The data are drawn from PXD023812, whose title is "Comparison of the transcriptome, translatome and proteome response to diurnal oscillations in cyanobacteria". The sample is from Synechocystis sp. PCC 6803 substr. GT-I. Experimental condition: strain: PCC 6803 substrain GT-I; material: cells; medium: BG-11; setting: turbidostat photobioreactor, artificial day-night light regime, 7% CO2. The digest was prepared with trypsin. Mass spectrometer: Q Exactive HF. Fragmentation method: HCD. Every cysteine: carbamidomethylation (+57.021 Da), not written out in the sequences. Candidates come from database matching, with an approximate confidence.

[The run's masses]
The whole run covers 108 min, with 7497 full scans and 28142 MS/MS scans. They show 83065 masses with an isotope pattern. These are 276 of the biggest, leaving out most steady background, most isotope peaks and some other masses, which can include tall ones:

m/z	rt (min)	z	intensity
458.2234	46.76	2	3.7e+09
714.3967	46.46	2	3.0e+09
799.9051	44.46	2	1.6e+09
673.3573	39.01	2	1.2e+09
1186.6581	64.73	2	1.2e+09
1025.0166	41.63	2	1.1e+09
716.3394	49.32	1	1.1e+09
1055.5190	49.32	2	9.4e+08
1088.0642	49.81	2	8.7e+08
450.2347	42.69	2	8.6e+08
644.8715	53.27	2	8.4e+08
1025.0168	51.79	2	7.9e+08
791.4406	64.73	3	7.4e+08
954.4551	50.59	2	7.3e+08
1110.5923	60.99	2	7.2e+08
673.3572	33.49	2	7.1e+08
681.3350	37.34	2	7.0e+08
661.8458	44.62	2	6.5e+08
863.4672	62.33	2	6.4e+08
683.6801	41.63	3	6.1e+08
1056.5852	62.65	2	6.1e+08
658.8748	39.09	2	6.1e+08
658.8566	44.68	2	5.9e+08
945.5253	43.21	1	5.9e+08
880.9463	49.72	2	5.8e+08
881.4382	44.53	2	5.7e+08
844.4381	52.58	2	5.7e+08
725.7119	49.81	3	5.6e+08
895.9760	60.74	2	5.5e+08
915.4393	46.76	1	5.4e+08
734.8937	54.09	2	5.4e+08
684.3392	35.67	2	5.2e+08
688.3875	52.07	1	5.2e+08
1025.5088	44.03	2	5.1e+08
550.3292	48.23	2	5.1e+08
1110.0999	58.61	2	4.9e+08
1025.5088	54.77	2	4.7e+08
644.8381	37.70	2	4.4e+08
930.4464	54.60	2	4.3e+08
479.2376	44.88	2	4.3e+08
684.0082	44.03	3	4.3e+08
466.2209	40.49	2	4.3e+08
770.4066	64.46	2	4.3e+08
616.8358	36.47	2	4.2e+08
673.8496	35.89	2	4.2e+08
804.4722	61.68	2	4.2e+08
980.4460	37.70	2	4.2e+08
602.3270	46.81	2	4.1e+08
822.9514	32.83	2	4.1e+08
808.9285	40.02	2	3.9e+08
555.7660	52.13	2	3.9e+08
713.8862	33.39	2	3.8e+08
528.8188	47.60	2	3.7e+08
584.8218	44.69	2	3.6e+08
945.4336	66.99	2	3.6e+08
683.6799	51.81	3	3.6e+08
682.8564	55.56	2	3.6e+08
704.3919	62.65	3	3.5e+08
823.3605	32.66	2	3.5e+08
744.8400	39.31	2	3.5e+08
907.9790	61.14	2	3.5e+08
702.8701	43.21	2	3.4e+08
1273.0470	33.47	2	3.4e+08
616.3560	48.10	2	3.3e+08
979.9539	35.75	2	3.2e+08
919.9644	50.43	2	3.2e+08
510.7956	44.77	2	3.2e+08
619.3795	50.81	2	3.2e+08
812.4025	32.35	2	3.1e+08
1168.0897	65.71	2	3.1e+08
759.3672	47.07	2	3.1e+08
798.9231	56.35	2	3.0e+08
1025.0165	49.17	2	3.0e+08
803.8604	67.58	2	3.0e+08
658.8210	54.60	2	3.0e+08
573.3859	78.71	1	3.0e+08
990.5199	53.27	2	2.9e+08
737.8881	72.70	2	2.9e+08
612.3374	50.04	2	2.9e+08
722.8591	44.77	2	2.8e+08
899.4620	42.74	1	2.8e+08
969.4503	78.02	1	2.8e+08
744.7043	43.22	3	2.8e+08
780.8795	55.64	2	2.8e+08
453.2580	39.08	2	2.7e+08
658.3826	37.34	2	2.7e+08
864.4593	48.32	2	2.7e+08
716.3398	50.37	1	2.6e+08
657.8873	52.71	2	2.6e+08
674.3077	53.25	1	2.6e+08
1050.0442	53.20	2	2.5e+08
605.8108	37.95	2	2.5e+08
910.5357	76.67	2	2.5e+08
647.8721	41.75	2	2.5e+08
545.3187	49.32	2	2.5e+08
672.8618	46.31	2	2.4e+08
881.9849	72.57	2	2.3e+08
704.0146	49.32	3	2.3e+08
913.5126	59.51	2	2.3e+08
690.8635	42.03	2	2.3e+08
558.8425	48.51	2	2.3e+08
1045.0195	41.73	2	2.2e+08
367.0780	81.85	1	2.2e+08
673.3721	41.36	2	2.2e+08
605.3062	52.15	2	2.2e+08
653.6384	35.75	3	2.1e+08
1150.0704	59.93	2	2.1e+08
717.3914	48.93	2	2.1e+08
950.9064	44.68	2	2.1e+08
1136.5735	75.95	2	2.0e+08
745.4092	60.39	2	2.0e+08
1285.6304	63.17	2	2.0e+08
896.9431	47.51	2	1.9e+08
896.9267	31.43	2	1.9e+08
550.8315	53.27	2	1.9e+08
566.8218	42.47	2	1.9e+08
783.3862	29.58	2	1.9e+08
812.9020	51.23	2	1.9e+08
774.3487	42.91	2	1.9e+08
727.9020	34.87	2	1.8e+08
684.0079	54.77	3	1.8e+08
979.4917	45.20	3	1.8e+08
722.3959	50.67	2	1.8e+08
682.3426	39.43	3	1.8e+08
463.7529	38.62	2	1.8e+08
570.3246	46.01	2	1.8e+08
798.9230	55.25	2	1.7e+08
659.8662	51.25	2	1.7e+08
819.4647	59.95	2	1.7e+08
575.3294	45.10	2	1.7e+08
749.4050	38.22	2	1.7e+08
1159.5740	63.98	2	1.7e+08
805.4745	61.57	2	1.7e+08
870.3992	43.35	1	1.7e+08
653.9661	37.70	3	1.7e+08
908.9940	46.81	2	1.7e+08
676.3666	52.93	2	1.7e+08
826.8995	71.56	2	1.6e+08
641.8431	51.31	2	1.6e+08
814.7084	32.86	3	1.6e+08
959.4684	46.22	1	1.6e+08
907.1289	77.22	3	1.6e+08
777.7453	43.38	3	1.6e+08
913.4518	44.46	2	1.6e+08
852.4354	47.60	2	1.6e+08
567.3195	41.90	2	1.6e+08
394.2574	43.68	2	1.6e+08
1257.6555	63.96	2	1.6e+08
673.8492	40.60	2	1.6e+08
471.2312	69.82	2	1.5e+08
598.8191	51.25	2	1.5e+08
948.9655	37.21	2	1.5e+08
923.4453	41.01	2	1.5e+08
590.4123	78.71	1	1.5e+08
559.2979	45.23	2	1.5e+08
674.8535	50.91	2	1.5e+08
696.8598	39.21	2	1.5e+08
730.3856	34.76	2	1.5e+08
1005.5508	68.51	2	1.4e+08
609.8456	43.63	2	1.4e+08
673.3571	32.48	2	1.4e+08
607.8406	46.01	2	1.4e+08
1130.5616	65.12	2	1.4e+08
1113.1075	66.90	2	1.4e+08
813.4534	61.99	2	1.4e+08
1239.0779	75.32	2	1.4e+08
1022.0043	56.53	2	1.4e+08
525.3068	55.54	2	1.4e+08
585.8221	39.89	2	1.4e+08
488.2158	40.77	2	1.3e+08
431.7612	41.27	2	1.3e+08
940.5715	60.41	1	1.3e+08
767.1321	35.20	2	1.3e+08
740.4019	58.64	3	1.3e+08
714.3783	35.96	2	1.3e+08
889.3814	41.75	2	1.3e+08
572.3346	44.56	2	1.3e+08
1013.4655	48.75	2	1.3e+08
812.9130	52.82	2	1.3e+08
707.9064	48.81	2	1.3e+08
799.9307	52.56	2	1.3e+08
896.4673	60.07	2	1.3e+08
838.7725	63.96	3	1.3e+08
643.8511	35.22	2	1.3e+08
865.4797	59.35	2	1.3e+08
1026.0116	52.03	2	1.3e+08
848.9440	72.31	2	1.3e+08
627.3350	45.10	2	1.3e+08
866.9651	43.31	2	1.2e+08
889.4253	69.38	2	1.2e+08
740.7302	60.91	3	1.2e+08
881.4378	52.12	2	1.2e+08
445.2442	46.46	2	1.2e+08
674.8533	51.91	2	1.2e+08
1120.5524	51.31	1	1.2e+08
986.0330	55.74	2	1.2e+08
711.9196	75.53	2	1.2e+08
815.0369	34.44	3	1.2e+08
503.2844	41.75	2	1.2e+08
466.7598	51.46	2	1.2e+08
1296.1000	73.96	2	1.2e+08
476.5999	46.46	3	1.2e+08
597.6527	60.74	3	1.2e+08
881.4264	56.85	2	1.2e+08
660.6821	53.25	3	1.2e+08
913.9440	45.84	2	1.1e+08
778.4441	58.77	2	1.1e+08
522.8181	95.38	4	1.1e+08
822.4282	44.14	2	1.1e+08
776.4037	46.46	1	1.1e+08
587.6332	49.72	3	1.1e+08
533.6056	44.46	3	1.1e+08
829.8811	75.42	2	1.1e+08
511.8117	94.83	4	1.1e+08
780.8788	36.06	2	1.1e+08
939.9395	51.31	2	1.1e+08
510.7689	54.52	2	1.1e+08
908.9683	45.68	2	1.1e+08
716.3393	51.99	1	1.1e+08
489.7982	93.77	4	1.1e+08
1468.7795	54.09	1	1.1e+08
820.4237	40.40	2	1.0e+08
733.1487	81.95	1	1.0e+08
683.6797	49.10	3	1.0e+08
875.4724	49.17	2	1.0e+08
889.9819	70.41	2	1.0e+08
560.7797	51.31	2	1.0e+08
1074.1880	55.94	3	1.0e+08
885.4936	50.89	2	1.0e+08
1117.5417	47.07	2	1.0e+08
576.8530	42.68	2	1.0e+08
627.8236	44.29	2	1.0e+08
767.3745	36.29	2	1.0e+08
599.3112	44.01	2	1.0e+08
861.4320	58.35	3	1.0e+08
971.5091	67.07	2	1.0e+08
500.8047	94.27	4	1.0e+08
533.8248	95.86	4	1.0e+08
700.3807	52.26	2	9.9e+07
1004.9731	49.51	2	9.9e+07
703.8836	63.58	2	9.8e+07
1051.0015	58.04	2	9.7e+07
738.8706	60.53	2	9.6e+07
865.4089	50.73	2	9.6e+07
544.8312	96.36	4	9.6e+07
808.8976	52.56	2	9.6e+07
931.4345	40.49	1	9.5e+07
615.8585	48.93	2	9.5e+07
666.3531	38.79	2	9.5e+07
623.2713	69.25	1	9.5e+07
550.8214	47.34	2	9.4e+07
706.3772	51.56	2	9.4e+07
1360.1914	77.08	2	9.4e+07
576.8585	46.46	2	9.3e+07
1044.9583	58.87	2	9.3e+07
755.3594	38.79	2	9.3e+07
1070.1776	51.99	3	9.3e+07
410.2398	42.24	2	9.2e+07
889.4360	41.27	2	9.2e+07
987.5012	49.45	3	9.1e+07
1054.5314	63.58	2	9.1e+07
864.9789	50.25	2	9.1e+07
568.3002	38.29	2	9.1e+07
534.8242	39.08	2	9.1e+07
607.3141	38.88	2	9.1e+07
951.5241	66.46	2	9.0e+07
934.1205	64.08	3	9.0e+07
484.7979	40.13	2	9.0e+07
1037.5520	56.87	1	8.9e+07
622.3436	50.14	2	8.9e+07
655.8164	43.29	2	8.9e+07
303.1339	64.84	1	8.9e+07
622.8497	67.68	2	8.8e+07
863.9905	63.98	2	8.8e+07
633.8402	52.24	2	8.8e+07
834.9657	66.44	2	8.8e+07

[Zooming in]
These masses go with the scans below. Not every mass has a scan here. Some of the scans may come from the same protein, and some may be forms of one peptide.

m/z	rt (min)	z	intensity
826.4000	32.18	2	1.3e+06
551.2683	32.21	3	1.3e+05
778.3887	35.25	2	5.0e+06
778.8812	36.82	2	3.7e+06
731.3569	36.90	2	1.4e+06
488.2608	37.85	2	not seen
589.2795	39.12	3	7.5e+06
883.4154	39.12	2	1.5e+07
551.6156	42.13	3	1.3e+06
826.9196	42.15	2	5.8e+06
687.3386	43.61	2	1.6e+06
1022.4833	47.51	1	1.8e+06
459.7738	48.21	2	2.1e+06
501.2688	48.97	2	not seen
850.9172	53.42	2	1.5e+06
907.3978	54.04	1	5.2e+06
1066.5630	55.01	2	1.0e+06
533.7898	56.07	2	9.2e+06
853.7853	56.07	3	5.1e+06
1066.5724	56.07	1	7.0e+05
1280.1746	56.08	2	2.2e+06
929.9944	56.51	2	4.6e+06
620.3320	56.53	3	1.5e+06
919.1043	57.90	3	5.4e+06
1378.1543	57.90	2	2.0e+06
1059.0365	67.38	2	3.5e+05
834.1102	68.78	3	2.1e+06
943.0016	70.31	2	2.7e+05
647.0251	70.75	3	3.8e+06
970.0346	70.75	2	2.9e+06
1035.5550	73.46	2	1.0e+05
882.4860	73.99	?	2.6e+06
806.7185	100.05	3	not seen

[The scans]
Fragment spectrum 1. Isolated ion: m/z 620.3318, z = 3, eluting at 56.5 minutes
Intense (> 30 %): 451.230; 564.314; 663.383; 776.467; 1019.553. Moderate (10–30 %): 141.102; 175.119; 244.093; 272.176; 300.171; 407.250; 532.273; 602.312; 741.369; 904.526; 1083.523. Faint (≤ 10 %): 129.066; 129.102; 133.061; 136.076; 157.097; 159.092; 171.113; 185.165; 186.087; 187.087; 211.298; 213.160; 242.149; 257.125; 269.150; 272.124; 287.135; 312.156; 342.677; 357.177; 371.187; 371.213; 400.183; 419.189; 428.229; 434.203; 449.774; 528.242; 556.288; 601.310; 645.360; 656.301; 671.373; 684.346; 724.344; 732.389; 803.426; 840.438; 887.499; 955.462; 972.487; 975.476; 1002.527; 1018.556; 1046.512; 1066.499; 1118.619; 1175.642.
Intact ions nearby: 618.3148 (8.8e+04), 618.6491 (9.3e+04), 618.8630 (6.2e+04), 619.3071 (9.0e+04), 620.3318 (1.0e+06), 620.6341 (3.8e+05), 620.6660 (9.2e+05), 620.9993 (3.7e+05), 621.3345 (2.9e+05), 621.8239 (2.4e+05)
Plausible peptides:
* IWAGQQGVDQIVLFER: 99%
Interpreted peaks: 663.383 = y5, 564.314 = y4, 451.230 = y3, 1019.553 = y8, 776.467 = y6, 175.119 = y1, 244.093 = internal DQ, 300.171 = b2, 741.369 = b7, 1083.523 = b10, 904.526 = y7, 272.176 = a2, 840.438 = b8, 556.288 = b5, 684.346 = b6, 887.499 = y7-NH3, 129.102 = internal GV-CO, 185.165 = internal IV-CO, 955.462 = b9, 400.183 = internal QGVD, 1175.642 = y10, 213.160 = internal IV, 159.092 = Imm-W, 1002.527 = y8-NH3, 257.125 = internal QQ, 157.097 = internal GV, 1066.499 = b10-NH3, 287.135 = y2-NH3, 357.177 = internal DQI, 272.124 = internal GVD, 434.203 = y3-NH3, 242.149 = internal QI, 724.344 = b7-NH3, 129.066 = internal AG, 186.087 = internal GQ, 428.229 = b4, 1118.619 = y9

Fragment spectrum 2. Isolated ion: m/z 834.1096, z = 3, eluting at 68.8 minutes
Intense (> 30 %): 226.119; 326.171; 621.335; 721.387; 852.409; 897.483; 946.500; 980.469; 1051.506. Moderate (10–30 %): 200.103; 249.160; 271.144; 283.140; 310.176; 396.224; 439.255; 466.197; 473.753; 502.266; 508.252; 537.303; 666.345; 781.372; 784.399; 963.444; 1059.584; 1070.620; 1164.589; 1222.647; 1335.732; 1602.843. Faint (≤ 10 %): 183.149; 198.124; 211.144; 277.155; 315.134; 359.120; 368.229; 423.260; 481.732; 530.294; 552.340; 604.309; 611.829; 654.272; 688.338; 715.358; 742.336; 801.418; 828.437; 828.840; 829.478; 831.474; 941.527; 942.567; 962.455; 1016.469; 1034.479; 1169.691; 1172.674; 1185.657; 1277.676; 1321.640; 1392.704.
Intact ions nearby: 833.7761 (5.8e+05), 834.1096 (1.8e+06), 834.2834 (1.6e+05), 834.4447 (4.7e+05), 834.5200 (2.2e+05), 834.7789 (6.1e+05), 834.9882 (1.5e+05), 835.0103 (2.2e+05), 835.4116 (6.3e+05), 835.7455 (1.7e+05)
Plausible peptides:
* LYPQPGQLPLDLIAQADENLYK isolated at M+1: 99%
Interpreted peaks: 1051.506 = y9, 852.409 = y7, 326.171 = internal PLD, 226.119 = internal PQ, 980.469 = y8, 621.335 = internal PQPGQL, 897.483 = b8, 781.372 = y6, 1222.647 = b11, 1335.732 = b12, 439.255 = internal LPLD, 963.444 = y8-NH3, 1164.589 = y10, 249.160 = a2, 310.176 = y2, 784.399 = b7, 396.224 = internal PGQL, 283.140 = internal QPG, 508.252 = internal PQPGQ, 666.345 = y5, 502.266 = b4, 200.103 = internal AQ, 537.303 = y4, 1602.843 = y14, 277.155 = b2, 481.732 = y8-H2O²⁺, 552.340 = internal PLDLI, 688.338 = y12-NH3²⁺, 359.120 = internal DEN, 962.455 = y8-H2O, 1392.704 = y12, 1277.676 = y11, 1034.479 = y9-NH3, 183.149 = internal LP-CO, 198.124 = internal PQ-CO, 211.144 = internal LP, 423.260 = y3

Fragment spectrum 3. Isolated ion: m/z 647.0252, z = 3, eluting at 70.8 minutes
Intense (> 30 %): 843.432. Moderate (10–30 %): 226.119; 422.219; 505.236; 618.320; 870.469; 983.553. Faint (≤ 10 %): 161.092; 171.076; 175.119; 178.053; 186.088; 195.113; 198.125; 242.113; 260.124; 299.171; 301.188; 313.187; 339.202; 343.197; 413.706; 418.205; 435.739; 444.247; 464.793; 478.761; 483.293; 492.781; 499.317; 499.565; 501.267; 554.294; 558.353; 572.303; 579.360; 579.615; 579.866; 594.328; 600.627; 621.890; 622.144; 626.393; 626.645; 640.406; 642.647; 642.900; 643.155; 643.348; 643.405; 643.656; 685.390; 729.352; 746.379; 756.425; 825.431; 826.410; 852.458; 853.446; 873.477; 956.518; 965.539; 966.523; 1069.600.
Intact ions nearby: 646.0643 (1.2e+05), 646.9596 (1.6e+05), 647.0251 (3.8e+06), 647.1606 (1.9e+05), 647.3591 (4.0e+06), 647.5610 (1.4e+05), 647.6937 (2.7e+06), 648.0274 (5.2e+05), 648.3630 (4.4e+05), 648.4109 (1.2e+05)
Plausible peptides:
* TSALQAIANLLPQLSGGER: 99%
Interpreted peaks: 843.432 = y8, 422.219 = y8²⁺, 618.320 = y6, 983.553 = b10, 505.236 = y5, 870.469 = b9, 226.119 = internal PQ, 572.303 = b6, 685.390 = b7, 242.113 = b3-H2O, 956.518 = y9, 746.379 = y7, 186.088 = internal AN, 853.446 = b9-NH3, 756.425 = b8, 299.171 = internal IAN, 418.205 = y4, 175.119 = y1, 1069.600 = y10, 413.706 = y8-NH3²⁺, 501.267 = b5, 826.410 = y8-NH3, 852.458 = b9-H2O, 171.076 = b2-H2O, 260.124 = b3, 198.125 = internal PQ-CO, 965.539 = b10-H2O, 313.187 = internal ALQ, 478.761 = y9²⁺, 966.523 = b10-NH3, 554.294 = b6-H2O, 729.352 = y7-NH3, 339.202 = internal LPQ, 161.092 = a2

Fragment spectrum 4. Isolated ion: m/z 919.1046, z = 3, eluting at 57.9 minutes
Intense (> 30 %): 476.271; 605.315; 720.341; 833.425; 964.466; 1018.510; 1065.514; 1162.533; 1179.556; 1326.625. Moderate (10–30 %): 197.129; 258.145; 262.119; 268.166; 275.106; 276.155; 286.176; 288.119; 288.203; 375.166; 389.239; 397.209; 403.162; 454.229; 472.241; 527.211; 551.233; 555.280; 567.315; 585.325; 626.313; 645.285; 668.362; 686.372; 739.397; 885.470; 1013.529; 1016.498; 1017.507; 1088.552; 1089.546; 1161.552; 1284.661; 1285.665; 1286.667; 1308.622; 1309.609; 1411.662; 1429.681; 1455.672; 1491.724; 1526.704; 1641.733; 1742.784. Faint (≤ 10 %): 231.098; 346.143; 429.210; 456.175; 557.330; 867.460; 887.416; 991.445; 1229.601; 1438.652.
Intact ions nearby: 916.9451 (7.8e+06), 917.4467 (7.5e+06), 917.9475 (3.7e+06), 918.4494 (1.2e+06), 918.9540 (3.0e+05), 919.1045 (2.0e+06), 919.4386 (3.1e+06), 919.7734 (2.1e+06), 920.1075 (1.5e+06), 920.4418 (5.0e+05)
Plausible peptides:
* ALTEGLTAQQTDAEFNTMLDESIEK: 99%
Interpreted peaks: 833.425 = y7, 964.466 = y8, 1065.514 = y9, 1179.556 = y10, 720.341 = y6, 1326.625 = y11, 605.315 = y5, 476.271 = y4, 1162.533 = y10-NH3, 567.315 = b6-H2O, 454.229 = b5-H2O, 268.166 = b3-H2O, 288.119 = internal TEG, 1309.609 = y11-NH3, 1455.672 = y12, 585.325 = b6, 276.155 = y2, 668.362 = b7-H2O, 739.397 = b8-H2O, 286.176 = b3, 258.145 = y2-H2O, 472.241 = b5, 686.372 = b7, 397.209 = b4-H2O, 1161.552 = y10-H2O, 885.470 = b9, 1429.681 = b14, 1308.622 = y11-H2O, 1013.529 = b10, 262.119 = internal FN, 389.239 = y3, 1641.733 = y14, 1742.784 = y15, 1526.704 = y13, 1411.662 = b14-H2O, 557.330 = a6, 429.210 = internal TAQQ, 991.445 = y17-NH3²⁺, 1438.652 = y12-NH3, 231.098 = internal TE, 867.460 = b9-H2O, 1229.601 = b12

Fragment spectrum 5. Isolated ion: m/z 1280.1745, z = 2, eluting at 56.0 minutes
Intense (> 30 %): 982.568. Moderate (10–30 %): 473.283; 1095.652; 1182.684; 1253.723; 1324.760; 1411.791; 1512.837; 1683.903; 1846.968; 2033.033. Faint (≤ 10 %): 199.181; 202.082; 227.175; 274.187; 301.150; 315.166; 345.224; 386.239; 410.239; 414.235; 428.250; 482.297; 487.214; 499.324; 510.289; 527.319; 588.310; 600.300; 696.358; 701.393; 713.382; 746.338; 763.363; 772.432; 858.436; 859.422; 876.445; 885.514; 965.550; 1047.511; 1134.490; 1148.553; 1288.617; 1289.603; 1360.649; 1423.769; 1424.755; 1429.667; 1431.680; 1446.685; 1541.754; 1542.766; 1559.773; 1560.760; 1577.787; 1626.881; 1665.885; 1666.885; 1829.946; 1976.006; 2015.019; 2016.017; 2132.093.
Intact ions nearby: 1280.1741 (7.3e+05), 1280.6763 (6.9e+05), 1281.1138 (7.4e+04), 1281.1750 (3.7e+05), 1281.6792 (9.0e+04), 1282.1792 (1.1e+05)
Plausible peptides:
* IISNVGEYGNTSAASIPLALDQAVR: 99%
Interpreted peaks: 982.568 = y9, 1683.903 = y17, 2033.033 = y20, 1182.684 = y11, 1846.968 = y18, 1411.791 = y14, 1253.723 = y12, 473.283 = y4, 1512.837 = y15, 1324.760 = y13, 1095.652 = y10, 772.432 = y7, 588.310 = y5, 701.393 = y6, 527.319 = b5, 414.235 = internal ISNV, 1626.881 = y16, 227.175 = b2, 428.250 = b4, 301.150 = internal SNV, 199.181 = a2, 713.382 = b7, 1976.006 = y19, 499.324 = a5, 2016.017 = y20-NH3, 1560.760 = b16-NH3, 202.082 = internal SN, 345.224 = y3, 876.445 = b8, 1666.885 = y17-NH3, 1559.773 = b16-H2O, 696.358 = b7-NH3, 410.239 = b4-H2O, 885.514 = y8, 1360.649 = b14-NH3, 510.289 = b5-NH3, 859.422 = b8-NH3, 1148.553 = b11, 274.187 = y2, 965.550 = y9-NH3, 1829.946 = y18-NH3, 1577.787 = b16, 1047.511 = b10, 315.166 = internal ISN, 858.436 = b8-H2O, 1446.685 = b15-H2O, 1288.617 = b13-H2O, 1665.885 = y17-H2O, 2132.093 = y21, 2015.019 = y20-H2O, 1289.603 = b13-NH3

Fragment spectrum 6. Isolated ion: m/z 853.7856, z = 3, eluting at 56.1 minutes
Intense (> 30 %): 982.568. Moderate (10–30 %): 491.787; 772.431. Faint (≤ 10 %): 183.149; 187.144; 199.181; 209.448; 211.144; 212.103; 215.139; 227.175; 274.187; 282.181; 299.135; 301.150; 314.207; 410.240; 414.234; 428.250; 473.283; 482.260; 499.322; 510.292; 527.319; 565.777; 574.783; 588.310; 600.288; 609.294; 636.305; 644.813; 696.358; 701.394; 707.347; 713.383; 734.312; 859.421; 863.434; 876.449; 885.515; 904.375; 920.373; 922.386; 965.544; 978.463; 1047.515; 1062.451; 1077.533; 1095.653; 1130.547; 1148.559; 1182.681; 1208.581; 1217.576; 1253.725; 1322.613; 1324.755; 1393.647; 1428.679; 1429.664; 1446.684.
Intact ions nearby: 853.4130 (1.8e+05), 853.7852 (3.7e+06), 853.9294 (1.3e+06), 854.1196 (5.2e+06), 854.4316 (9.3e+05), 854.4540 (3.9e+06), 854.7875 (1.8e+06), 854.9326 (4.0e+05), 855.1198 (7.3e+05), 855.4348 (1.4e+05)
Same neutral mass as scan 5, at another charge and at about the same time. Recurring here: scan 5's y6, y7, y8, y9, y10, y11, y12 and y13.
Plausible peptides:
* IISNVGEYGNTSAASIPLALDQAVR: 99%
Interpreted peaks: 982.568 = y9, 491.787 = y9²⁺, 772.431 = y7, 473.283 = y4, 527.319 = b5, 199.181 = a2, 701.394 = y6, 1182.681 = y11, 588.310 = y5, 227.175 = b2, 183.149 = internal IP-CO, 885.515 = y8, 1446.684 = b15-H2O, 211.144 = internal IP, 713.383 = b7, 414.234 = internal ISNV, 282.181 = internal PLA, 1095.653 = y10, 1148.559 = b11, 1253.725 = y12, 1217.576 = b12-H2O, 314.207 = b3, 510.292 = b5-NH3, 1047.515 = b10, 876.449 = b8, 696.358 = b7-NH3, 499.322 = a5, 428.250 = b4, 965.544 = y9-NH3, 274.187 = y2, 301.150 = internal SNV, 1324.755 = y13, 410.240 = b4-H2O, 859.421 = b8-NH3, 1130.547 = b11-H2O

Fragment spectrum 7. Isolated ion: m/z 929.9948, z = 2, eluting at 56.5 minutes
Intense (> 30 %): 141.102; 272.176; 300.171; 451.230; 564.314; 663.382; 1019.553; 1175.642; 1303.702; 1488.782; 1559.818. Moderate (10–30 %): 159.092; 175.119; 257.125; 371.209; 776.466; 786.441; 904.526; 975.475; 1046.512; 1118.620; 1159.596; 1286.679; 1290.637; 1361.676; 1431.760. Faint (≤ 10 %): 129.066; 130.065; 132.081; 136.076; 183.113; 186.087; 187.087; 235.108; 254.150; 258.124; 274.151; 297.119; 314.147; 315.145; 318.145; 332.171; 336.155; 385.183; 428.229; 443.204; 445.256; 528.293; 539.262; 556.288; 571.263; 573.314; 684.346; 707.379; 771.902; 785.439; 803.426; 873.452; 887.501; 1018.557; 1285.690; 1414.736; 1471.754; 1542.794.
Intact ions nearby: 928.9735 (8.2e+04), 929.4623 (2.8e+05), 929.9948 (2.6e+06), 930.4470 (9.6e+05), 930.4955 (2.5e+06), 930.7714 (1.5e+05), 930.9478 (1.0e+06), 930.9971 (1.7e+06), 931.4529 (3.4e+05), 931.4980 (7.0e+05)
Same neutral mass as scan 1, at another charge and at about the same time. The peaks in common include that scan's y3, y4, y5, y6, y7, y8, y9 and y10.
Plausible peptides:
* IWAGQQGVDQIVLFER: 99%
Interpreted peaks: 1175.642 = y10, 1559.818 = y14, 300.171 = b2, 1019.553 = y8, 1488.782 = y13, 564.314 = y4, 1303.702 = y11, 272.176 = a2, 451.230 = y3, 663.382 = y5, 904.526 = y7, 1286.679 = y11-NH3, 175.119 = y1, 1118.620 = y9, 371.209 = b3, 257.125 = internal QQ, 776.466 = y6, 159.092 = Imm-W, 1431.760 = y12, 556.288 = b5, 443.204 = internal WAGQ, 1285.690 = y11-H2O, 1414.736 = y12-NH3, 684.346 = b6, 1542.794 = y14-NH3, 258.124 = internal WA, 385.183 = internal AGQQ, 186.087 = internal GQ, 428.229 = b4, 1471.754 = y13-NH3, 707.379 = y12-H2O²⁺, 315.145 = internal WAG, 873.452 = y15²⁺, 314.147 = internal GQQ, 539.262 = b5-NH3, 771.902 = y14-NH3²⁺, 129.066 = internal AG, 887.501 = y7-NH3, 528.293 = a5
Likely also present: YATYAMLAGDASILDER/2 at m/z 930.45, with 235.108 = b2, 336.155 = b3, 803.426 = y7, 975.475 = y9, 1046.512 = y10, 1159.596 = y11, 1290.637 = y12, 1361.676 = y13

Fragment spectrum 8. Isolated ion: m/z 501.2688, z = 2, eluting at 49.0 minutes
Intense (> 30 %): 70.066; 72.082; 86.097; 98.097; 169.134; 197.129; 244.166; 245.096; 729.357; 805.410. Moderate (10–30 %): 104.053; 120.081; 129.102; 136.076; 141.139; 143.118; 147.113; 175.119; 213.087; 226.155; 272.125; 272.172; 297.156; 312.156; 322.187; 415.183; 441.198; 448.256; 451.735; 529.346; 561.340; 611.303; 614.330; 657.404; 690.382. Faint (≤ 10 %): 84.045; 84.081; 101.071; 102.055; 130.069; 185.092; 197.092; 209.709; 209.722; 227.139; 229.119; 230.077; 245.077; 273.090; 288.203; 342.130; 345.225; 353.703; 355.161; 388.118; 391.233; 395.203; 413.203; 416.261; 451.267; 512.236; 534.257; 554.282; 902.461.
Plausible peptides: unknown

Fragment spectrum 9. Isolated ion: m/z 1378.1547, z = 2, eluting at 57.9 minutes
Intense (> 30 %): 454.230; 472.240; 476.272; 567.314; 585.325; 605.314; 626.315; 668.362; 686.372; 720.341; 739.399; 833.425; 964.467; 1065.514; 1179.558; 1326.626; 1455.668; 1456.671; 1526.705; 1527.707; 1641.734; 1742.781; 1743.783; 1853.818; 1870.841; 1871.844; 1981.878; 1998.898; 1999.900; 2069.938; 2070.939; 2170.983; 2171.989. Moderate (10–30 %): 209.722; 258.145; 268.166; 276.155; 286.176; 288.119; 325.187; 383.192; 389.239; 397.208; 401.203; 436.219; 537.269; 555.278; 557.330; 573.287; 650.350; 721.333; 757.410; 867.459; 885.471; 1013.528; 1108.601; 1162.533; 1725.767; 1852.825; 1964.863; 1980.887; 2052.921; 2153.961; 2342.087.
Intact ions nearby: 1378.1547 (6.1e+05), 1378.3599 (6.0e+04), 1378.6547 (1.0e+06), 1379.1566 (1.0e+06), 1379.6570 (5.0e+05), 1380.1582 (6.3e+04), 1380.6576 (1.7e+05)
Same neutral mass as scan 4, in a different charge state and at about the same time. Shared peaks include scan 4's y8, y9, y10, y11, y12, y13, y14 and y15.
Plausible peptides:
* ALTEGLTAQQTDAEFNTMLDESIEK: 99%
Interpreted peaks: 1743.783 = y15 M+1, 1742.781 = y15, 2070.939 = y18 M+1, 1326.626 = y11, 720.341 = y6, 2171.989 = y19 M+1, 1871.844 = y16 M+1, 833.425 = y7, 1179.558 = y10, 1527.707 = y13 M+1, 1526.705 = y13, 1981.878 = y17-NH3, 1641.734 = y14, 2069.938 = y18, 476.272 = y4, 605.314 = y5, 1853.818 = y16-NH3, 1870.841 = y16, 454.230 = b5-H2O, 1999.900 = y17 M+1, 2170.983 = y19, 668.362 = b7-H2O, 739.399 = b8-H2O, 1456.671 = y12 M+1, 567.314 = b6-H2O, 964.467 = y8, 1455.668 = y12, 1065.514 = y9, 472.240 = b5, 1998.898 = y17, 585.325 = b6, 686.372 = b7, 557.330 = a6, 288.119 = internal TEG, 276.155 = y2, 757.410 = b8, 885.471 = b9, 1013.528 = b10, 258.145 = y2-H2O, 401.203 = internal LTEG, 389.239 = y3, 397.208 = b4-H2O, 1852.825 = y16-H2O, 268.166 = b3-H2O, 867.459 = b9-H2O, 1725.767 = y15-NH3, 1162.533 = y10-NH3, 2052.921 = y18-NH3, 286.176 = b3, 1980.887 = y17-H2O, 2153.961 = y19-NH3

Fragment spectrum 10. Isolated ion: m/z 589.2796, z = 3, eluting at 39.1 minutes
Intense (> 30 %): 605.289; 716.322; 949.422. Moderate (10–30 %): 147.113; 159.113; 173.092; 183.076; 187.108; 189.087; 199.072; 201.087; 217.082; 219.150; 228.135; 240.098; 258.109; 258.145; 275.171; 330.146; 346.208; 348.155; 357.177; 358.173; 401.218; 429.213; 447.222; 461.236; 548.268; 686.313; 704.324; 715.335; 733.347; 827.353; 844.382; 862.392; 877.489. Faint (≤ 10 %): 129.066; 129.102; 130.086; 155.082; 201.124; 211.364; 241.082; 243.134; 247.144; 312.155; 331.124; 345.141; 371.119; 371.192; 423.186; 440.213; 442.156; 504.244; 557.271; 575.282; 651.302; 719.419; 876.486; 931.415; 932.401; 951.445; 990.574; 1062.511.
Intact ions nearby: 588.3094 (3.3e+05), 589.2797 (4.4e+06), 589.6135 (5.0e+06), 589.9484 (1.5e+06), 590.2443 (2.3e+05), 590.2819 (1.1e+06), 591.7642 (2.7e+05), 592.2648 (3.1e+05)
Plausible peptides:
* EAFVQELSEQGSDAQK: 99%
Interpreted peaks: 605.289 = y6, 716.322 = y7-NH3, 949.422 = y9, 733.347 = y7, 258.109 = internal QE, 704.324 = b6, 217.082 = internal SE, 346.208 = y3, 201.087 = b2, 348.155 = b3, 862.392 = y8, 686.313 = b6-H2O, 429.213 = b4-H2O, 548.268 = y5, 219.150 = internal FV-CO, 147.113 = y1, 240.098 = internal QE-H2O, 330.146 = b3-H2O, 173.092 = a2, 183.076 = b2-H2O, 199.072 = internal SE-H2O, 189.087 = internal SE-CO, 358.173 = y7-H2O²⁺, 357.177 = internal VQE, 258.145 = y2-NH3, 228.135 = internal VQ, 715.335 = y7-H2O, 844.382 = y8-H2O, 447.222 = b4, 275.171 = y2, 461.236 = y4, 371.192 = internal QEL, 575.282 = b5, 129.102 = y1-H2O, 932.401 = y9-NH3, 130.086 = y1-NH3, 651.302 = y12-H2O²⁺, 201.124 = internal LS, 504.244 = internal FVQE, 345.141 = internal SEQ, 1062.511 = y10, 931.415 = y9-H2O, 557.271 = b5-H2O, 247.144 = internal FV, 331.124 = internal GSDA, 243.134 = internal EL, 423.186 = y8-NH3²⁺

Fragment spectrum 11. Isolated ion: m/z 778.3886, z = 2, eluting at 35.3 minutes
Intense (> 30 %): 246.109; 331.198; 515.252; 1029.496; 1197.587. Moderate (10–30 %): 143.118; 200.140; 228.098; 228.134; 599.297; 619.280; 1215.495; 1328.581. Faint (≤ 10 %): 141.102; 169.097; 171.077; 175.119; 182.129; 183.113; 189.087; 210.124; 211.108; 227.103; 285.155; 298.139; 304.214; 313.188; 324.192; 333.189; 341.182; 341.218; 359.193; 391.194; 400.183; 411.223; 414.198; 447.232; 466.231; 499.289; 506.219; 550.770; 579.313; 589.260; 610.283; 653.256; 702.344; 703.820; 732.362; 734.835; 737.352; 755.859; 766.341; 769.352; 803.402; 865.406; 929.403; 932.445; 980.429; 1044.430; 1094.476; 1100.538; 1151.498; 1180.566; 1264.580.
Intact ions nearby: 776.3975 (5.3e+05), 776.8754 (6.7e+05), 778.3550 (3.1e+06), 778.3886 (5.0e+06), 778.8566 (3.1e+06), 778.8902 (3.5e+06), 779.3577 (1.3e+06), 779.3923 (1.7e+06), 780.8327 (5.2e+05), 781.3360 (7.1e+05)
Plausible peptides:
* TSGIPAPEAIGNDASR: 99%
Interpreted peaks: 1197.587 = y12, 515.252 = y10²⁺, 1029.496 = y10, 246.109 = b3, 331.198 = a4, 228.098 = b3-H2O, 599.297 = y12²⁺, 619.280 = y6, 803.402 = y8, 359.193 = b4, 169.097 = internal PA, 732.362 = y7, 189.087 = b2, 1100.538 = y11, 141.102 = internal PA-CO, 333.189 = y3, 298.139 = internal APE, 175.119 = y1, 227.103 = internal PE, 550.770 = y11²⁺, 171.077 = b2-H2O, 932.445 = y9, 400.183 = internal IGND, 466.231 = internal PAPEA, 579.313 = internal PAPEAI, 411.223 = internal PEAI, 1180.566 = y12-NH3, 285.155 = internal IGN, 341.182 = b4-H2O

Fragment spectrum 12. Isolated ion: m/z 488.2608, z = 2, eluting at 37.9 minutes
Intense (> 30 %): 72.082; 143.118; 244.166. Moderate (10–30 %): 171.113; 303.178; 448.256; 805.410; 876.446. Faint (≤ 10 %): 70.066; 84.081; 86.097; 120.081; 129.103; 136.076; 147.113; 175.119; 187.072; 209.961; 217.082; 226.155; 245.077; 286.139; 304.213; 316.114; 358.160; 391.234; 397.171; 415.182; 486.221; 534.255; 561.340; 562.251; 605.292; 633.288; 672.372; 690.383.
Plausible peptides:
* VADELGFPK: 99%
Interpreted peaks: 72.082 = Imm-V, 143.118 = a2, 244.166 = y2, 171.113 = b2, 805.410 = y7, 876.446 = y8, 448.256 = y4, 561.340 = y5, 690.383 = y6, 415.182 = b4, 226.155 = y2-H2O, 286.139 = b3, 86.097 = Imm-L/I, 245.077 = internal DE, 391.234 = y3, 129.103 = y1-H2O, 70.066 = Imm-P, 147.113 = y1, 316.114 = internal ADE, 187.072 = internal AD, 120.081 = Imm-F, 672.372 = y6-H2O, 84.081 = Imm-K-NH3, 358.160 = internal DEL, 397.171 = b4-H2O, 217.082 = internal DE-CO

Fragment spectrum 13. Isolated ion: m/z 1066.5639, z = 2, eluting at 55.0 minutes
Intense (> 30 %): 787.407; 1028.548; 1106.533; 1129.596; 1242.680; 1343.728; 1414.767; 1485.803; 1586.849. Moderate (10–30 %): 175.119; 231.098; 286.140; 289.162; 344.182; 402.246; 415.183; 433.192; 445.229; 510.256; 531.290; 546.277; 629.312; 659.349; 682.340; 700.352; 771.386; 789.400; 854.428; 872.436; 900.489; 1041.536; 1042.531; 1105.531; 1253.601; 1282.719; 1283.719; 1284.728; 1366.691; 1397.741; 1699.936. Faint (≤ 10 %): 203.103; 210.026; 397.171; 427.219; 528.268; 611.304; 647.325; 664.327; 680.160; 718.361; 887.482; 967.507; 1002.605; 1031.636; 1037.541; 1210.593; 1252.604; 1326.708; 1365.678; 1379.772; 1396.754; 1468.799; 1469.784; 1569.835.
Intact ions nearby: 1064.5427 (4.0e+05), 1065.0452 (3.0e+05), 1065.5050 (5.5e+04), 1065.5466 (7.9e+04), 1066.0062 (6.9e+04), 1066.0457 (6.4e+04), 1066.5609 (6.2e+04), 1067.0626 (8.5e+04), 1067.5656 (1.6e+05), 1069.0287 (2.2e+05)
Plausible peptides:
* TTTELTAATLTQLQQEINR: 99%
Interpreted peaks: 1129.596 = y9, 1343.728 = y11, 1414.767 = y12, 1586.849 = y14, 1485.803 = y13, 1242.680 = y10, 1028.548 = y8, 787.407 = y6, 900.489 = y7, 700.352 = b7-H2O, 289.162 = y2, 659.349 = y5, 175.119 = y1, 402.246 = y3, 531.290 = y4, 433.192 = b4, 415.183 = b4-H2O, 286.140 = b3-H2O, 629.312 = b6-H2O, 771.386 = b8-H2O, 789.400 = b8, 231.098 = internal TE, 872.436 = b9-H2O, 546.277 = b5, 1397.741 = y12-NH3, 344.182 = internal TEL, 1699.936 = y15, 445.229 = internal TTEL, 1326.708 = y11-NH3, 203.103 = b2, 1396.754 = y12-H2O, 528.268 = b5-H2O, 1569.835 = y14-NH3, 647.325 = b6, 718.361 = b7

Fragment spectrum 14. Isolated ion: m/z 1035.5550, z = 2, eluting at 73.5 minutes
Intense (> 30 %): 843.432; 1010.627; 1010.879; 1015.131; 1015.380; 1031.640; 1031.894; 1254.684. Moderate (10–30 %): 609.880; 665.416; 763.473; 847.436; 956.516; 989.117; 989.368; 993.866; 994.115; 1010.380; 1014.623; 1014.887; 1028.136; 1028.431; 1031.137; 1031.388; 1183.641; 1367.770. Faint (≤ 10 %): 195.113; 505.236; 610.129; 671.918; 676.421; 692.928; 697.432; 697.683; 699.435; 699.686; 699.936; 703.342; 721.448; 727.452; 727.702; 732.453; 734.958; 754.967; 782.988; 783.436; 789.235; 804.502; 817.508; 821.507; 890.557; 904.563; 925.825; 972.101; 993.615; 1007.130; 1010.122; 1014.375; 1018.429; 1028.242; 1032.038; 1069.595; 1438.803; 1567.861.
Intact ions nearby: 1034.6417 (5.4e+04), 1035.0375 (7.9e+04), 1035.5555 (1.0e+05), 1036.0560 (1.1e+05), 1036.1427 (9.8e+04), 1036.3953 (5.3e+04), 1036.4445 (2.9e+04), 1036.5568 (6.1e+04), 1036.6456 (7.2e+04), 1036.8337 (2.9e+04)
Relative to scan 3, this peptide measures about 131.04 Da heavier. Shared peaks include that scan's y5, y8, y9 and y10. Moved by the same mass: scan 3's b6 to 703.342 (b7 here).
Plausible peptides:
* MTSALQAIANLLPQLSGGER: 90%
Interpreted peaks: 843.432 = y8, 1254.684 = y12, 956.516 = y9, 1367.770 = y13, 1183.641 = y11, 1438.803 = y14, 703.342 = b7, 505.236 = y5, 1069.595 = y10

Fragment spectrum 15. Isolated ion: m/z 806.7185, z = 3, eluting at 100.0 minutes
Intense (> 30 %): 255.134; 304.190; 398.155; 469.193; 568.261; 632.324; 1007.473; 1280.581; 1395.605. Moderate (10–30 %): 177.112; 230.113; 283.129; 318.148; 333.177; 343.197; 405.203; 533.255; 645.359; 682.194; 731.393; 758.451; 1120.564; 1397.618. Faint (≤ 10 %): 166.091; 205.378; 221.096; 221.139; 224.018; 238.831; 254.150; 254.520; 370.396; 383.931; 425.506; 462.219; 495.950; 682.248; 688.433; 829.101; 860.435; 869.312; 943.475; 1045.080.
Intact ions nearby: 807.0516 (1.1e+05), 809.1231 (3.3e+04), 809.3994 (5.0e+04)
Plausible peptides: unassigned

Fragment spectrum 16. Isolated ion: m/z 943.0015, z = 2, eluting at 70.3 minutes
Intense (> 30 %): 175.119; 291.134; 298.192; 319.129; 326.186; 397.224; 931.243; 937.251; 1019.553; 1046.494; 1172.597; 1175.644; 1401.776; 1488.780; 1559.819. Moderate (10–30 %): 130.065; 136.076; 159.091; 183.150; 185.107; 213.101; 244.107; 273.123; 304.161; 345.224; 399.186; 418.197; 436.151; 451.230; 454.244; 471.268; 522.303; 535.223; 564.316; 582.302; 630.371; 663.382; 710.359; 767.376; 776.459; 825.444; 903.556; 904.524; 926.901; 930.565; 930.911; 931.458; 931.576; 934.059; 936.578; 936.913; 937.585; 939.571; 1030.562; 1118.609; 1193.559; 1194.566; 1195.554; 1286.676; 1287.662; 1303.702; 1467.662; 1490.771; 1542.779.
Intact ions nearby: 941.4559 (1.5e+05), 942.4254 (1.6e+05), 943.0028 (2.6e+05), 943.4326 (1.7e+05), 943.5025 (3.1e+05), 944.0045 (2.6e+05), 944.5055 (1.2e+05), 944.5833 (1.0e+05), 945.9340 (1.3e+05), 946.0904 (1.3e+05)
Relative to scan 7, the neutral mass is about 26.01 Da heavier. Recurring here: scan 7's y6, y7, y8, y9, y10, y11, y13 and y14. Shifted by that mass: scan 7's b2 to 326.186, b3 to 397.224, b4 to 454.244, b5 to 582.302, b6 to 710.359.
Plausible peptides:
* [+26.0157]-IWAGQQGVDQIVLFER: 85%
Interpreted peaks: 326.186 = b2, 298.192 = a2, 1559.819 = y14, 1175.644 = y10, 1488.780 = y13, 397.224 = b3, 175.119 = y1, 1019.553 = y8, 564.316 = y4, 451.230 = y3, 1286.676 = y11-NH3, 1303.702 = y11, 663.382 = y5, 904.524 = y7, 304.161 = y2, 454.244 = b4, 710.359 = b6, 582.302 = b5, 159.091 = Imm-W, 767.376 = b7, 1118.609 = y9, 776.459 = y6, 1542.779 = y14-NH3

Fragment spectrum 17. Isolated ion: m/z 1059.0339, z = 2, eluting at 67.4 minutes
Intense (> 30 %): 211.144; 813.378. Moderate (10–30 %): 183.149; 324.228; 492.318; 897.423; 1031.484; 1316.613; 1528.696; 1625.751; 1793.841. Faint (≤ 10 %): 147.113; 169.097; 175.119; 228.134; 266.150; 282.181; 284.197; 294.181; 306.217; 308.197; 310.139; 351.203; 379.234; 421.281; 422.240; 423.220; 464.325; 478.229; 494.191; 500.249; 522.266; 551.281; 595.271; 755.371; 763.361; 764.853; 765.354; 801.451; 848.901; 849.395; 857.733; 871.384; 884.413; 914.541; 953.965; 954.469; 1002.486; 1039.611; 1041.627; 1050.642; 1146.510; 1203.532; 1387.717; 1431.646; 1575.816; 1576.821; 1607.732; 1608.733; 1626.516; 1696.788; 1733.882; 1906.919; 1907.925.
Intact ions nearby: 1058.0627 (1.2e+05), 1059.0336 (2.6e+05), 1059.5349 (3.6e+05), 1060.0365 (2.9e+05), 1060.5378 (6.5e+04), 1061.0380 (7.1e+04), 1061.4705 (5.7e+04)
Plausible peptides:
* IPIPAPPDLGN[+0.9840]FEGFEAGFK: 99%
Interpreted peaks: 813.378 = y15²⁺, 211.144 = b2, 1625.751 = y15, 1031.484 = y9, 897.423 = y17²⁺, 1793.841 = y17, 183.149 = a2, 324.228 = b3, 492.318 = b5, 1528.696 = y14, 1316.613 = y12, 595.271 = internal PPDLGN[+0.9840], 169.097 = internal PA, 1203.532 = y11, 422.240 = y4, 351.203 = y3, 379.234 = internal PIPA, 464.325 = a5, 1146.510 = y10, 310.139 = internal PPD, 421.281 = b4, 1696.788 = y16, 1431.646 = y13, 755.371 = y7, 1907.925 = y18 M+1, 765.354 = y14²⁺ M+1, 954.469 = y18²⁺ M+1, 306.217 = b3-H2O, 308.197 = internal PIP, 801.451 = b8, 764.853 = y14²⁺, 294.181 = y2, 282.181 = internal IPA, 953.965 = y18²⁺, 147.113 = y1, 1002.486 = y19²⁺, 1906.919 = y18, 551.281 = y5, 266.150 = internal PAP, 849.395 = y16²⁺ M+1, 884.413 = y8, 478.229 = internal PAPPD, 1608.733 = y15-NH3, 848.901 = y16²⁺, 1607.732 = y15-H2O, 914.541 = b9

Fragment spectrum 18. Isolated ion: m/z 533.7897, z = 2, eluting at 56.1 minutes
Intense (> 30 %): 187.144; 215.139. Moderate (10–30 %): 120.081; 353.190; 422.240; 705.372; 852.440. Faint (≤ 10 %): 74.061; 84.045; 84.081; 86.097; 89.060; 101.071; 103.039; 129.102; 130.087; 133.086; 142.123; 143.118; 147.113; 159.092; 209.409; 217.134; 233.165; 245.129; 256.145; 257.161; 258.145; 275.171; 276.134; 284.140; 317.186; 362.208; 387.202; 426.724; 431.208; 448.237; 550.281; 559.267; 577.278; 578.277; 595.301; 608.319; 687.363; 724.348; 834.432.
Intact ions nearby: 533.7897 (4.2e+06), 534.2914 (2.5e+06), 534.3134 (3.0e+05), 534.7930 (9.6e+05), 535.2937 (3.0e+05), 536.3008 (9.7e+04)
Plausible peptides:
* TIFPWFQK: 99%
Interpreted peaks: 187.144 = a2, 215.139 = b2, 705.372 = y5, 852.440 = y6, 120.081 = Imm-F, 353.190 = y5²⁺, 422.240 = y3, 608.319 = y4, 86.097 = Imm-L/I, 431.208 = internal FPW, 284.140 = internal PW, 426.724 = y6²⁺, 101.071 = Imm-Q, 275.171 = y2, 245.129 = internal FP, 258.145 = y2-NH3, 559.267 = internal PWFQ, 578.277 = internal FPWF, 147.113 = y1, 276.134 = internal FQ, 217.134 = internal FP-CO, 256.145 = internal PW-CO, 74.061 = a1, 159.092 = Imm-W, 129.102 = y1-H2O, 257.161 = y2-H2O, 362.208 = b3, 130.087 = y1-NH3, 84.045 = Imm-Q-NH3, 84.081 = Imm-K-NH3

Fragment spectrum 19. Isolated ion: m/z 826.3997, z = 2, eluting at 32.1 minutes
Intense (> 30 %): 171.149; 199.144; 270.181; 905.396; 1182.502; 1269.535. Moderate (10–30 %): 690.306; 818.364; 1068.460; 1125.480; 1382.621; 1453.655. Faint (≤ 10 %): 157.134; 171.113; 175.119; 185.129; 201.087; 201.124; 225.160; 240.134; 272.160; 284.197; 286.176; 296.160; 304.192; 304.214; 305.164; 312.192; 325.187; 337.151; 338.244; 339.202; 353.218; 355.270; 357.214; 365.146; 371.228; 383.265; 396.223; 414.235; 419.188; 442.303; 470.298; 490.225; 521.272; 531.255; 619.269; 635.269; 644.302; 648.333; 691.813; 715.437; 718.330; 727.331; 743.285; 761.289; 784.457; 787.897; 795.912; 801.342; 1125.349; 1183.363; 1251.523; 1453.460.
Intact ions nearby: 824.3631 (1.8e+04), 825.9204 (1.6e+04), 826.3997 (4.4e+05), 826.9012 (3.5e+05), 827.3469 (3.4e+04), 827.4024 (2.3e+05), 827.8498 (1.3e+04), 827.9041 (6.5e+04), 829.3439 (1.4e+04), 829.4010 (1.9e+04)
Plausible peptides:
* VVALSGGYSQAEAN[+0.9840]ER: 90%
Interpreted peaks: 1269.535 = y12, 270.181 = b3, 1182.502 = y11, 199.144 = b2, 905.396 = y8, 171.149 = a2, 1125.480 = y10, 1453.655 = y14, 1382.621 = y13, 1068.460 = y9, 690.306 = y6, 818.364 = y7, 355.270 = a4, 157.134 = internal AL-CO, 272.160 = internal ALS, 619.269 = y5, 185.129 = internal AL, 490.225 = y4, 175.119 = y1, 383.265 = b4, 419.188 = y3, 1251.523 = y12-H2O, 284.197 = internal VAL, 691.813 = y13²⁺, 635.269 = y12²⁺, 201.124 = internal LS, 171.113 = internal VA, 365.146 = internal SGGY, 371.228 = internal VALS, 470.298 = b5, 442.303 = a5, 718.330 = y14-H2O²⁺, 801.342 = y7-NH3, 201.087 = internal AE, 727.331 = y14²⁺

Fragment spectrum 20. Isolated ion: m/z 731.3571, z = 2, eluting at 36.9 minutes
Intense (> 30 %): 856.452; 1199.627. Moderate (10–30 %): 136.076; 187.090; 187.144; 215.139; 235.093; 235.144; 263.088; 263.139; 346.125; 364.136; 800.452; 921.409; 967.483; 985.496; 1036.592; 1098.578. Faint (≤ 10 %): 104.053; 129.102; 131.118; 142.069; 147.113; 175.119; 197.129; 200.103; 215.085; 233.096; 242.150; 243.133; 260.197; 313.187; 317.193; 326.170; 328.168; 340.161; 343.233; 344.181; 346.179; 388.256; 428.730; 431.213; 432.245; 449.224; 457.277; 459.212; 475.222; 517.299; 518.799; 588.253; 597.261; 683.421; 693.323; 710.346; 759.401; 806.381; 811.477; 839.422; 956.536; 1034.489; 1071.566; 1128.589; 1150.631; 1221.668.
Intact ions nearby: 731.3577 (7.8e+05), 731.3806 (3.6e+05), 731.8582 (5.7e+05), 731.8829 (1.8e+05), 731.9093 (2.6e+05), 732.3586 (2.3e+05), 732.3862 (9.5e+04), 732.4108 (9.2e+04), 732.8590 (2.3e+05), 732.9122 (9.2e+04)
Plausible peptides:
* MMTLEPNQEQLK: 99%
Interpreted peaks: 856.452 = y7, 1199.627 = y10, 985.496 = y8, 364.136 = b3, 263.088 = b2, 235.093 = a2, 215.139 = internal TL, 346.125 = b3-H2O, 187.144 = internal TL-CO, 1098.578 = y9, 967.483 = y8-H2O, 104.053 = Imm-M, 344.181 = internal TLE, 428.730 = y7²⁺, 475.222 = internal MTLE, 710.346 = internal PNQEQL, 459.212 = b4-H2O, 147.113 = y1, 517.299 = y4, 233.096 = internal MT, 597.261 = internal PNQEQ, 588.253 = b5-H2O, 328.168 = internal MTL-H2O, 839.422 = y7-NH3, 759.401 = y6, 388.256 = y3, 215.085 = internal MT-H2O, 346.179 = internal MTL, 340.161 = internal PNQ, 197.129 = internal TL-H2O, 260.197 = y2, 129.102 = y1-H2O, 243.133 = internal LE, 326.170 = internal TLE-H2O
Likely also present: LQANPQQGIQLPR/2 at m/z 731.91, with 175.119 = y1, 242.150 = b2, 313.187 = b3, 683.421 = y6, 811.477 = y7, 1036.592 = y9, 1150.631 = y10, 1221.668 = y11

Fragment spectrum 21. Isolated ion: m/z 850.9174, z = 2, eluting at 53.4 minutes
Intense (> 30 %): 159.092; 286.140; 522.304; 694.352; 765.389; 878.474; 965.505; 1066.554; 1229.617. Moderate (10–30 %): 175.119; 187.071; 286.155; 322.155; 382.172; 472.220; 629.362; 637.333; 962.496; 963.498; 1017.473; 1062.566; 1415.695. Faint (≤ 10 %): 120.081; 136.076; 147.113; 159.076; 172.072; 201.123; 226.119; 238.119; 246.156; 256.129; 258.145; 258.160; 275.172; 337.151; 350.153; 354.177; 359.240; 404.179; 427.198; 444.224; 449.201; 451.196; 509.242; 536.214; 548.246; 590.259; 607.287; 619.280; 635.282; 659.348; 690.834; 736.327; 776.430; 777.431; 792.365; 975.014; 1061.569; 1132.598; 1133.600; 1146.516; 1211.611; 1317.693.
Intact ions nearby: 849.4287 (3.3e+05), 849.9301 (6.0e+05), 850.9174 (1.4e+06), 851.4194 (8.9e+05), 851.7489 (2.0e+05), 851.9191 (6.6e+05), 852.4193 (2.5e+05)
Plausible peptides:
* GEVWYTSLAGN[+0.9840]YIAR: 99%
Interpreted peaks: 1066.554 = y10, 522.304 = y4, 1229.617 = y11, 765.389 = y7, 965.505 = y9, 694.352 = y6, 159.092 = Imm-W, 286.140 = b3, 878.474 = y8, 187.071 = b2, 472.220 = b4, 1415.695 = y12, 175.119 = y1, 322.155 = internal WY-CO, 286.155 = internal VW, 637.333 = y5, 246.156 = y2, 635.282 = b5, 359.240 = y3, 350.153 = internal WY, 258.160 = internal VW-CO, 444.224 = a4, 1211.611 = y11-H2O, 258.145 = a3, 607.287 = a5, 136.076 = Imm-Y, 451.196 = internal WYT, 449.201 = internal GN[+0.9840]YI, 159.076 = a2, 736.327 = b6, 201.123 = internal SL

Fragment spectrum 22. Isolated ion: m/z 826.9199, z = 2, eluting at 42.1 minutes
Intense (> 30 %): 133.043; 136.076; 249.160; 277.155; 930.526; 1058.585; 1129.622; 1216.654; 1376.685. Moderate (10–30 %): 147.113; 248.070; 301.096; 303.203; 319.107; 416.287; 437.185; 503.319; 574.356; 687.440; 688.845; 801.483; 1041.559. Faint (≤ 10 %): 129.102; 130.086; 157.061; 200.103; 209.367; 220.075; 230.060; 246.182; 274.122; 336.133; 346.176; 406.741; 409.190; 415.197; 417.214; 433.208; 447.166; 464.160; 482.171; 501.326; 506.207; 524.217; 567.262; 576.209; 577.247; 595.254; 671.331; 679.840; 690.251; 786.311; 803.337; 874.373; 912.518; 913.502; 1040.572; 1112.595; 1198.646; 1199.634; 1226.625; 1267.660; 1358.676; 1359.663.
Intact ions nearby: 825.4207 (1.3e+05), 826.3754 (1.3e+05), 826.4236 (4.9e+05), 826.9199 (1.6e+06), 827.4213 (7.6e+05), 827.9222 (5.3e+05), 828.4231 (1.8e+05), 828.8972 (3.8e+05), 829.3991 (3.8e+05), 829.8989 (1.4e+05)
Plausible peptides:
* YICSAQENLASLGVK: 99%
Interpreted peaks: 249.160 = a2, 1376.685 = y13, 1216.654 = y12, 136.076 = Imm-Y, 1058.585 = y10, 930.526 = y9, 1129.622 = y11, 133.043 = Imm-C(cam), 277.155 = b2, 801.483 = y8, 503.319 = y5, 574.356 = y6, 437.185 = b3, 303.203 = y3, 248.070 = internal CS, 301.096 = internal CSA-H2O, 1041.559 = y10-NH3, 319.107 = internal CSA, 147.113 = y1, 416.287 = y4, 687.440 = y7, 688.845 = y13²⁺, 220.075 = internal CS-CO, 447.166 = internal CSAQ, 1359.663 = y13-NH3, 679.840 = y13-H2O²⁺, 274.122 = internal IC, 230.060 = internal CS-H2O, 1199.634 = y12-NH3, 129.102 = y1-H2O, 1040.572 = y10-H2O, 130.086 = y1-NH3, 1112.595 = y11-NH3, 912.518 = y9-H2O, 577.247 = b5-H2O, 1198.646 = y12-H2O, 595.254 = b5, 246.182 = y2, 524.217 = b4, 1358.676 = y13-H2O, 567.262 = a5, 200.103 = internal AQ, 409.190 = a3, 506.207 = b4-H2O, 913.502 = y9-NH3

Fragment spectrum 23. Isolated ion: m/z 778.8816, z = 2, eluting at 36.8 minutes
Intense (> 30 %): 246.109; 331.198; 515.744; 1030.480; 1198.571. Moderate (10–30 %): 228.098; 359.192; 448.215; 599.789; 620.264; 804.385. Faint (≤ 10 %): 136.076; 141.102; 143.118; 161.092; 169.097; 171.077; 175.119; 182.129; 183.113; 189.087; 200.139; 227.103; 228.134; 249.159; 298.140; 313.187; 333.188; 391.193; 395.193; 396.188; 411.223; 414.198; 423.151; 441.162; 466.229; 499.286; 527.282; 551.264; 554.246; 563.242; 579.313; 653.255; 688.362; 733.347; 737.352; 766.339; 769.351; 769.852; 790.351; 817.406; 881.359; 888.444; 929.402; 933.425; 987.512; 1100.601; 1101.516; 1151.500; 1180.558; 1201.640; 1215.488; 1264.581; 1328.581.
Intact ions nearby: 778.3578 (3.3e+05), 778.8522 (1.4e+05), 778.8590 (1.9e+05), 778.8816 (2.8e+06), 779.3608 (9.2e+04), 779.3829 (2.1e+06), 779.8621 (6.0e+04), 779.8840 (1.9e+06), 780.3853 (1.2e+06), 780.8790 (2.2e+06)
Compared with scan 11, this peptide measures about 0.99 Da heavier. The peaks in common include scan 11's b2, b3, b4, y1 and y3. Moved by the same mass: scan 11's y6 to 620.264, y7 to 733.347, y8 to 804.385, y9 to 933.425, y10 to 1030.480.
Plausible peptides:
* TSGIPAPEAIGN[+0.9840]DASR: 99%
Interpreted peaks: 1198.571 = y12, 515.744 = y10²⁺, 246.109 = b3, 331.198 = a4, 1030.480 = y10, 228.098 = b3-H2O, 599.789 = y12²⁺, 620.264 = y6, 448.215 = y4, 804.385 = y8, 359.192 = b4, 169.097 = internal PA, 733.347 = y7, 333.188 = y3, 189.087 = b2, 227.103 = internal PE, 298.140 = internal APE, 1101.516 = y11, 551.264 = y11²⁺, 141.102 = internal PA-CO, 563.242 = y5, 933.425 = y9, 527.282 = b6, 466.229 = internal PAPEA, 1180.558 = y12-H2O, 411.223 = internal PEAI, 171.077 = b2-H2O, 579.313 = internal PAPEAI, 175.119 = y1, 499.286 = a6, 161.092 = a2, 395.193 = internal PAPE

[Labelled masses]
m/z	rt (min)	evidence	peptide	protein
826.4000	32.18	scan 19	VVALSGGYSQAEAN[+0.9840]ER	fda
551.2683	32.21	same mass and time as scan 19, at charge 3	VVALSGGYSQAEAN[+0.9840]ER	fda
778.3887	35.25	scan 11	TSGIPAPEAIGNDASR	Virginiamycin B lyase (Q55557)
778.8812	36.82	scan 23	TSGIPAPEAIGN[+0.9840]DASR	Virginiamycin B lyase (Q55557)
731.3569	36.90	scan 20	MMTLEPNQEQLK	fda
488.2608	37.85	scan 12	VADELGFPK	por
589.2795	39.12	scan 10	EAFVQELSEQGSDAQK	por
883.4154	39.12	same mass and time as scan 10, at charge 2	EAFVQELSEQGSDAQK	por
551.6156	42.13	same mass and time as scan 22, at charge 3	YICSAQENLASLGVK	fabH
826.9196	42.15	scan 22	YICSAQENLASLGVK	fabH
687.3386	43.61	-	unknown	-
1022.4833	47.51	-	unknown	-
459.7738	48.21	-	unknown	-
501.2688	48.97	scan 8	unknown	-
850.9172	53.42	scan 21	GEVWYTSLAGN[+0.9840]YIAR	Virginiamycin B lyase (Q55557)
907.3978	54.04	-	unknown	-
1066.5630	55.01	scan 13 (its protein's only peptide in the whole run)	TTTELTAATLTQLQQEINR	PleD gene product (P74658) (rests on one peptide)
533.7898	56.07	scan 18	TIFPWFQK	por
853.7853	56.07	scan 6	IISNVGEYGNTSAASIPLALDQAVR	fabH
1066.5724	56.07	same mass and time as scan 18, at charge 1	TIFPWFQK	por
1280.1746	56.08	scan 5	IISNVGEYGNTSAASIPLALDQAVR	fabH
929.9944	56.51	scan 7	IWAGQQGVDQIVLFER	Virginiamycin B lyase (Q55557)
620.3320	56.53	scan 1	IWAGQQGVDQIVLFER	Virginiamycin B lyase (Q55557)
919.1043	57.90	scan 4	ALTEGLTAQQTDAEFNTMLDESIEK	fda
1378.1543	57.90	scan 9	ALTEGLTAQQTDAEFNTMLDESIEK	fda
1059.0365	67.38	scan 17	IPIPAPPDLGN[+0.9840]FEGFEAGFK	por
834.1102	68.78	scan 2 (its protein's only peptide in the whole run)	LYPQPGQLPLDLIAQADENLYK isolated at M+1	PleD gene product (P74658) (rests on one peptide)
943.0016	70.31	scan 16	[+26.0157]-IWAGQQGVDQIVLFER	Virginiamycin B lyase (Q55557)
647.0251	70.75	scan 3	TSALQAIANLLPQLSGGER	Sll7034 protein (Q6ZEG4)
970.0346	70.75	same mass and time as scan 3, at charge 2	TSALQAIANLLPQLSGGER	Sll7034 protein (Q6ZEG4)
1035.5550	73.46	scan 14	MTSALQAIANLLPQLSGGER	Sll7034 protein (Q6ZEG4)
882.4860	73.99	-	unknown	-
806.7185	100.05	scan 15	unknown	-

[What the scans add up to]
- Scans 1, 7, 11, 16, 21 and 23: 3 peptides of Virginiamycin B lyase (sll0173, Q55557). These scans cover residues 36-51, 204-218 and 335-350 of its 352 residues.
- Scans 2 and 13: 2 peptides of PleD gene product (slr1657, P74658). These scans cover residues 2-20 and 242-263 of its 275 residues.
- Scans 3 and 14: 2 peptides of Sll7034 protein (sll7034, Q6ZEG4). These scans cover residues 1-20 of its 110 residues.
- Scans 4, 9, 19 and 20: 3 peptides of Fructose-bisphosphate aldolase class 1 (fda, P74309). These scans cover residues 1-12, 240-255 and 269-293 of its 300 residues.
- Scans 5, 6 and 22: 2 peptides of Beta-ketoacyl-[acyl-carrier-protein] synthase III (fabH, P73951). These scans cover residues 48-62 and 278-302 of its 330 residues.
- Scans 10, 12, 17 and 18: 4 peptides of Light-dependent protochlorophyllide reductase (por, Q59987). These scans cover residues 46-54, 157-176, 242-249 and 292-307 of its 322 residues.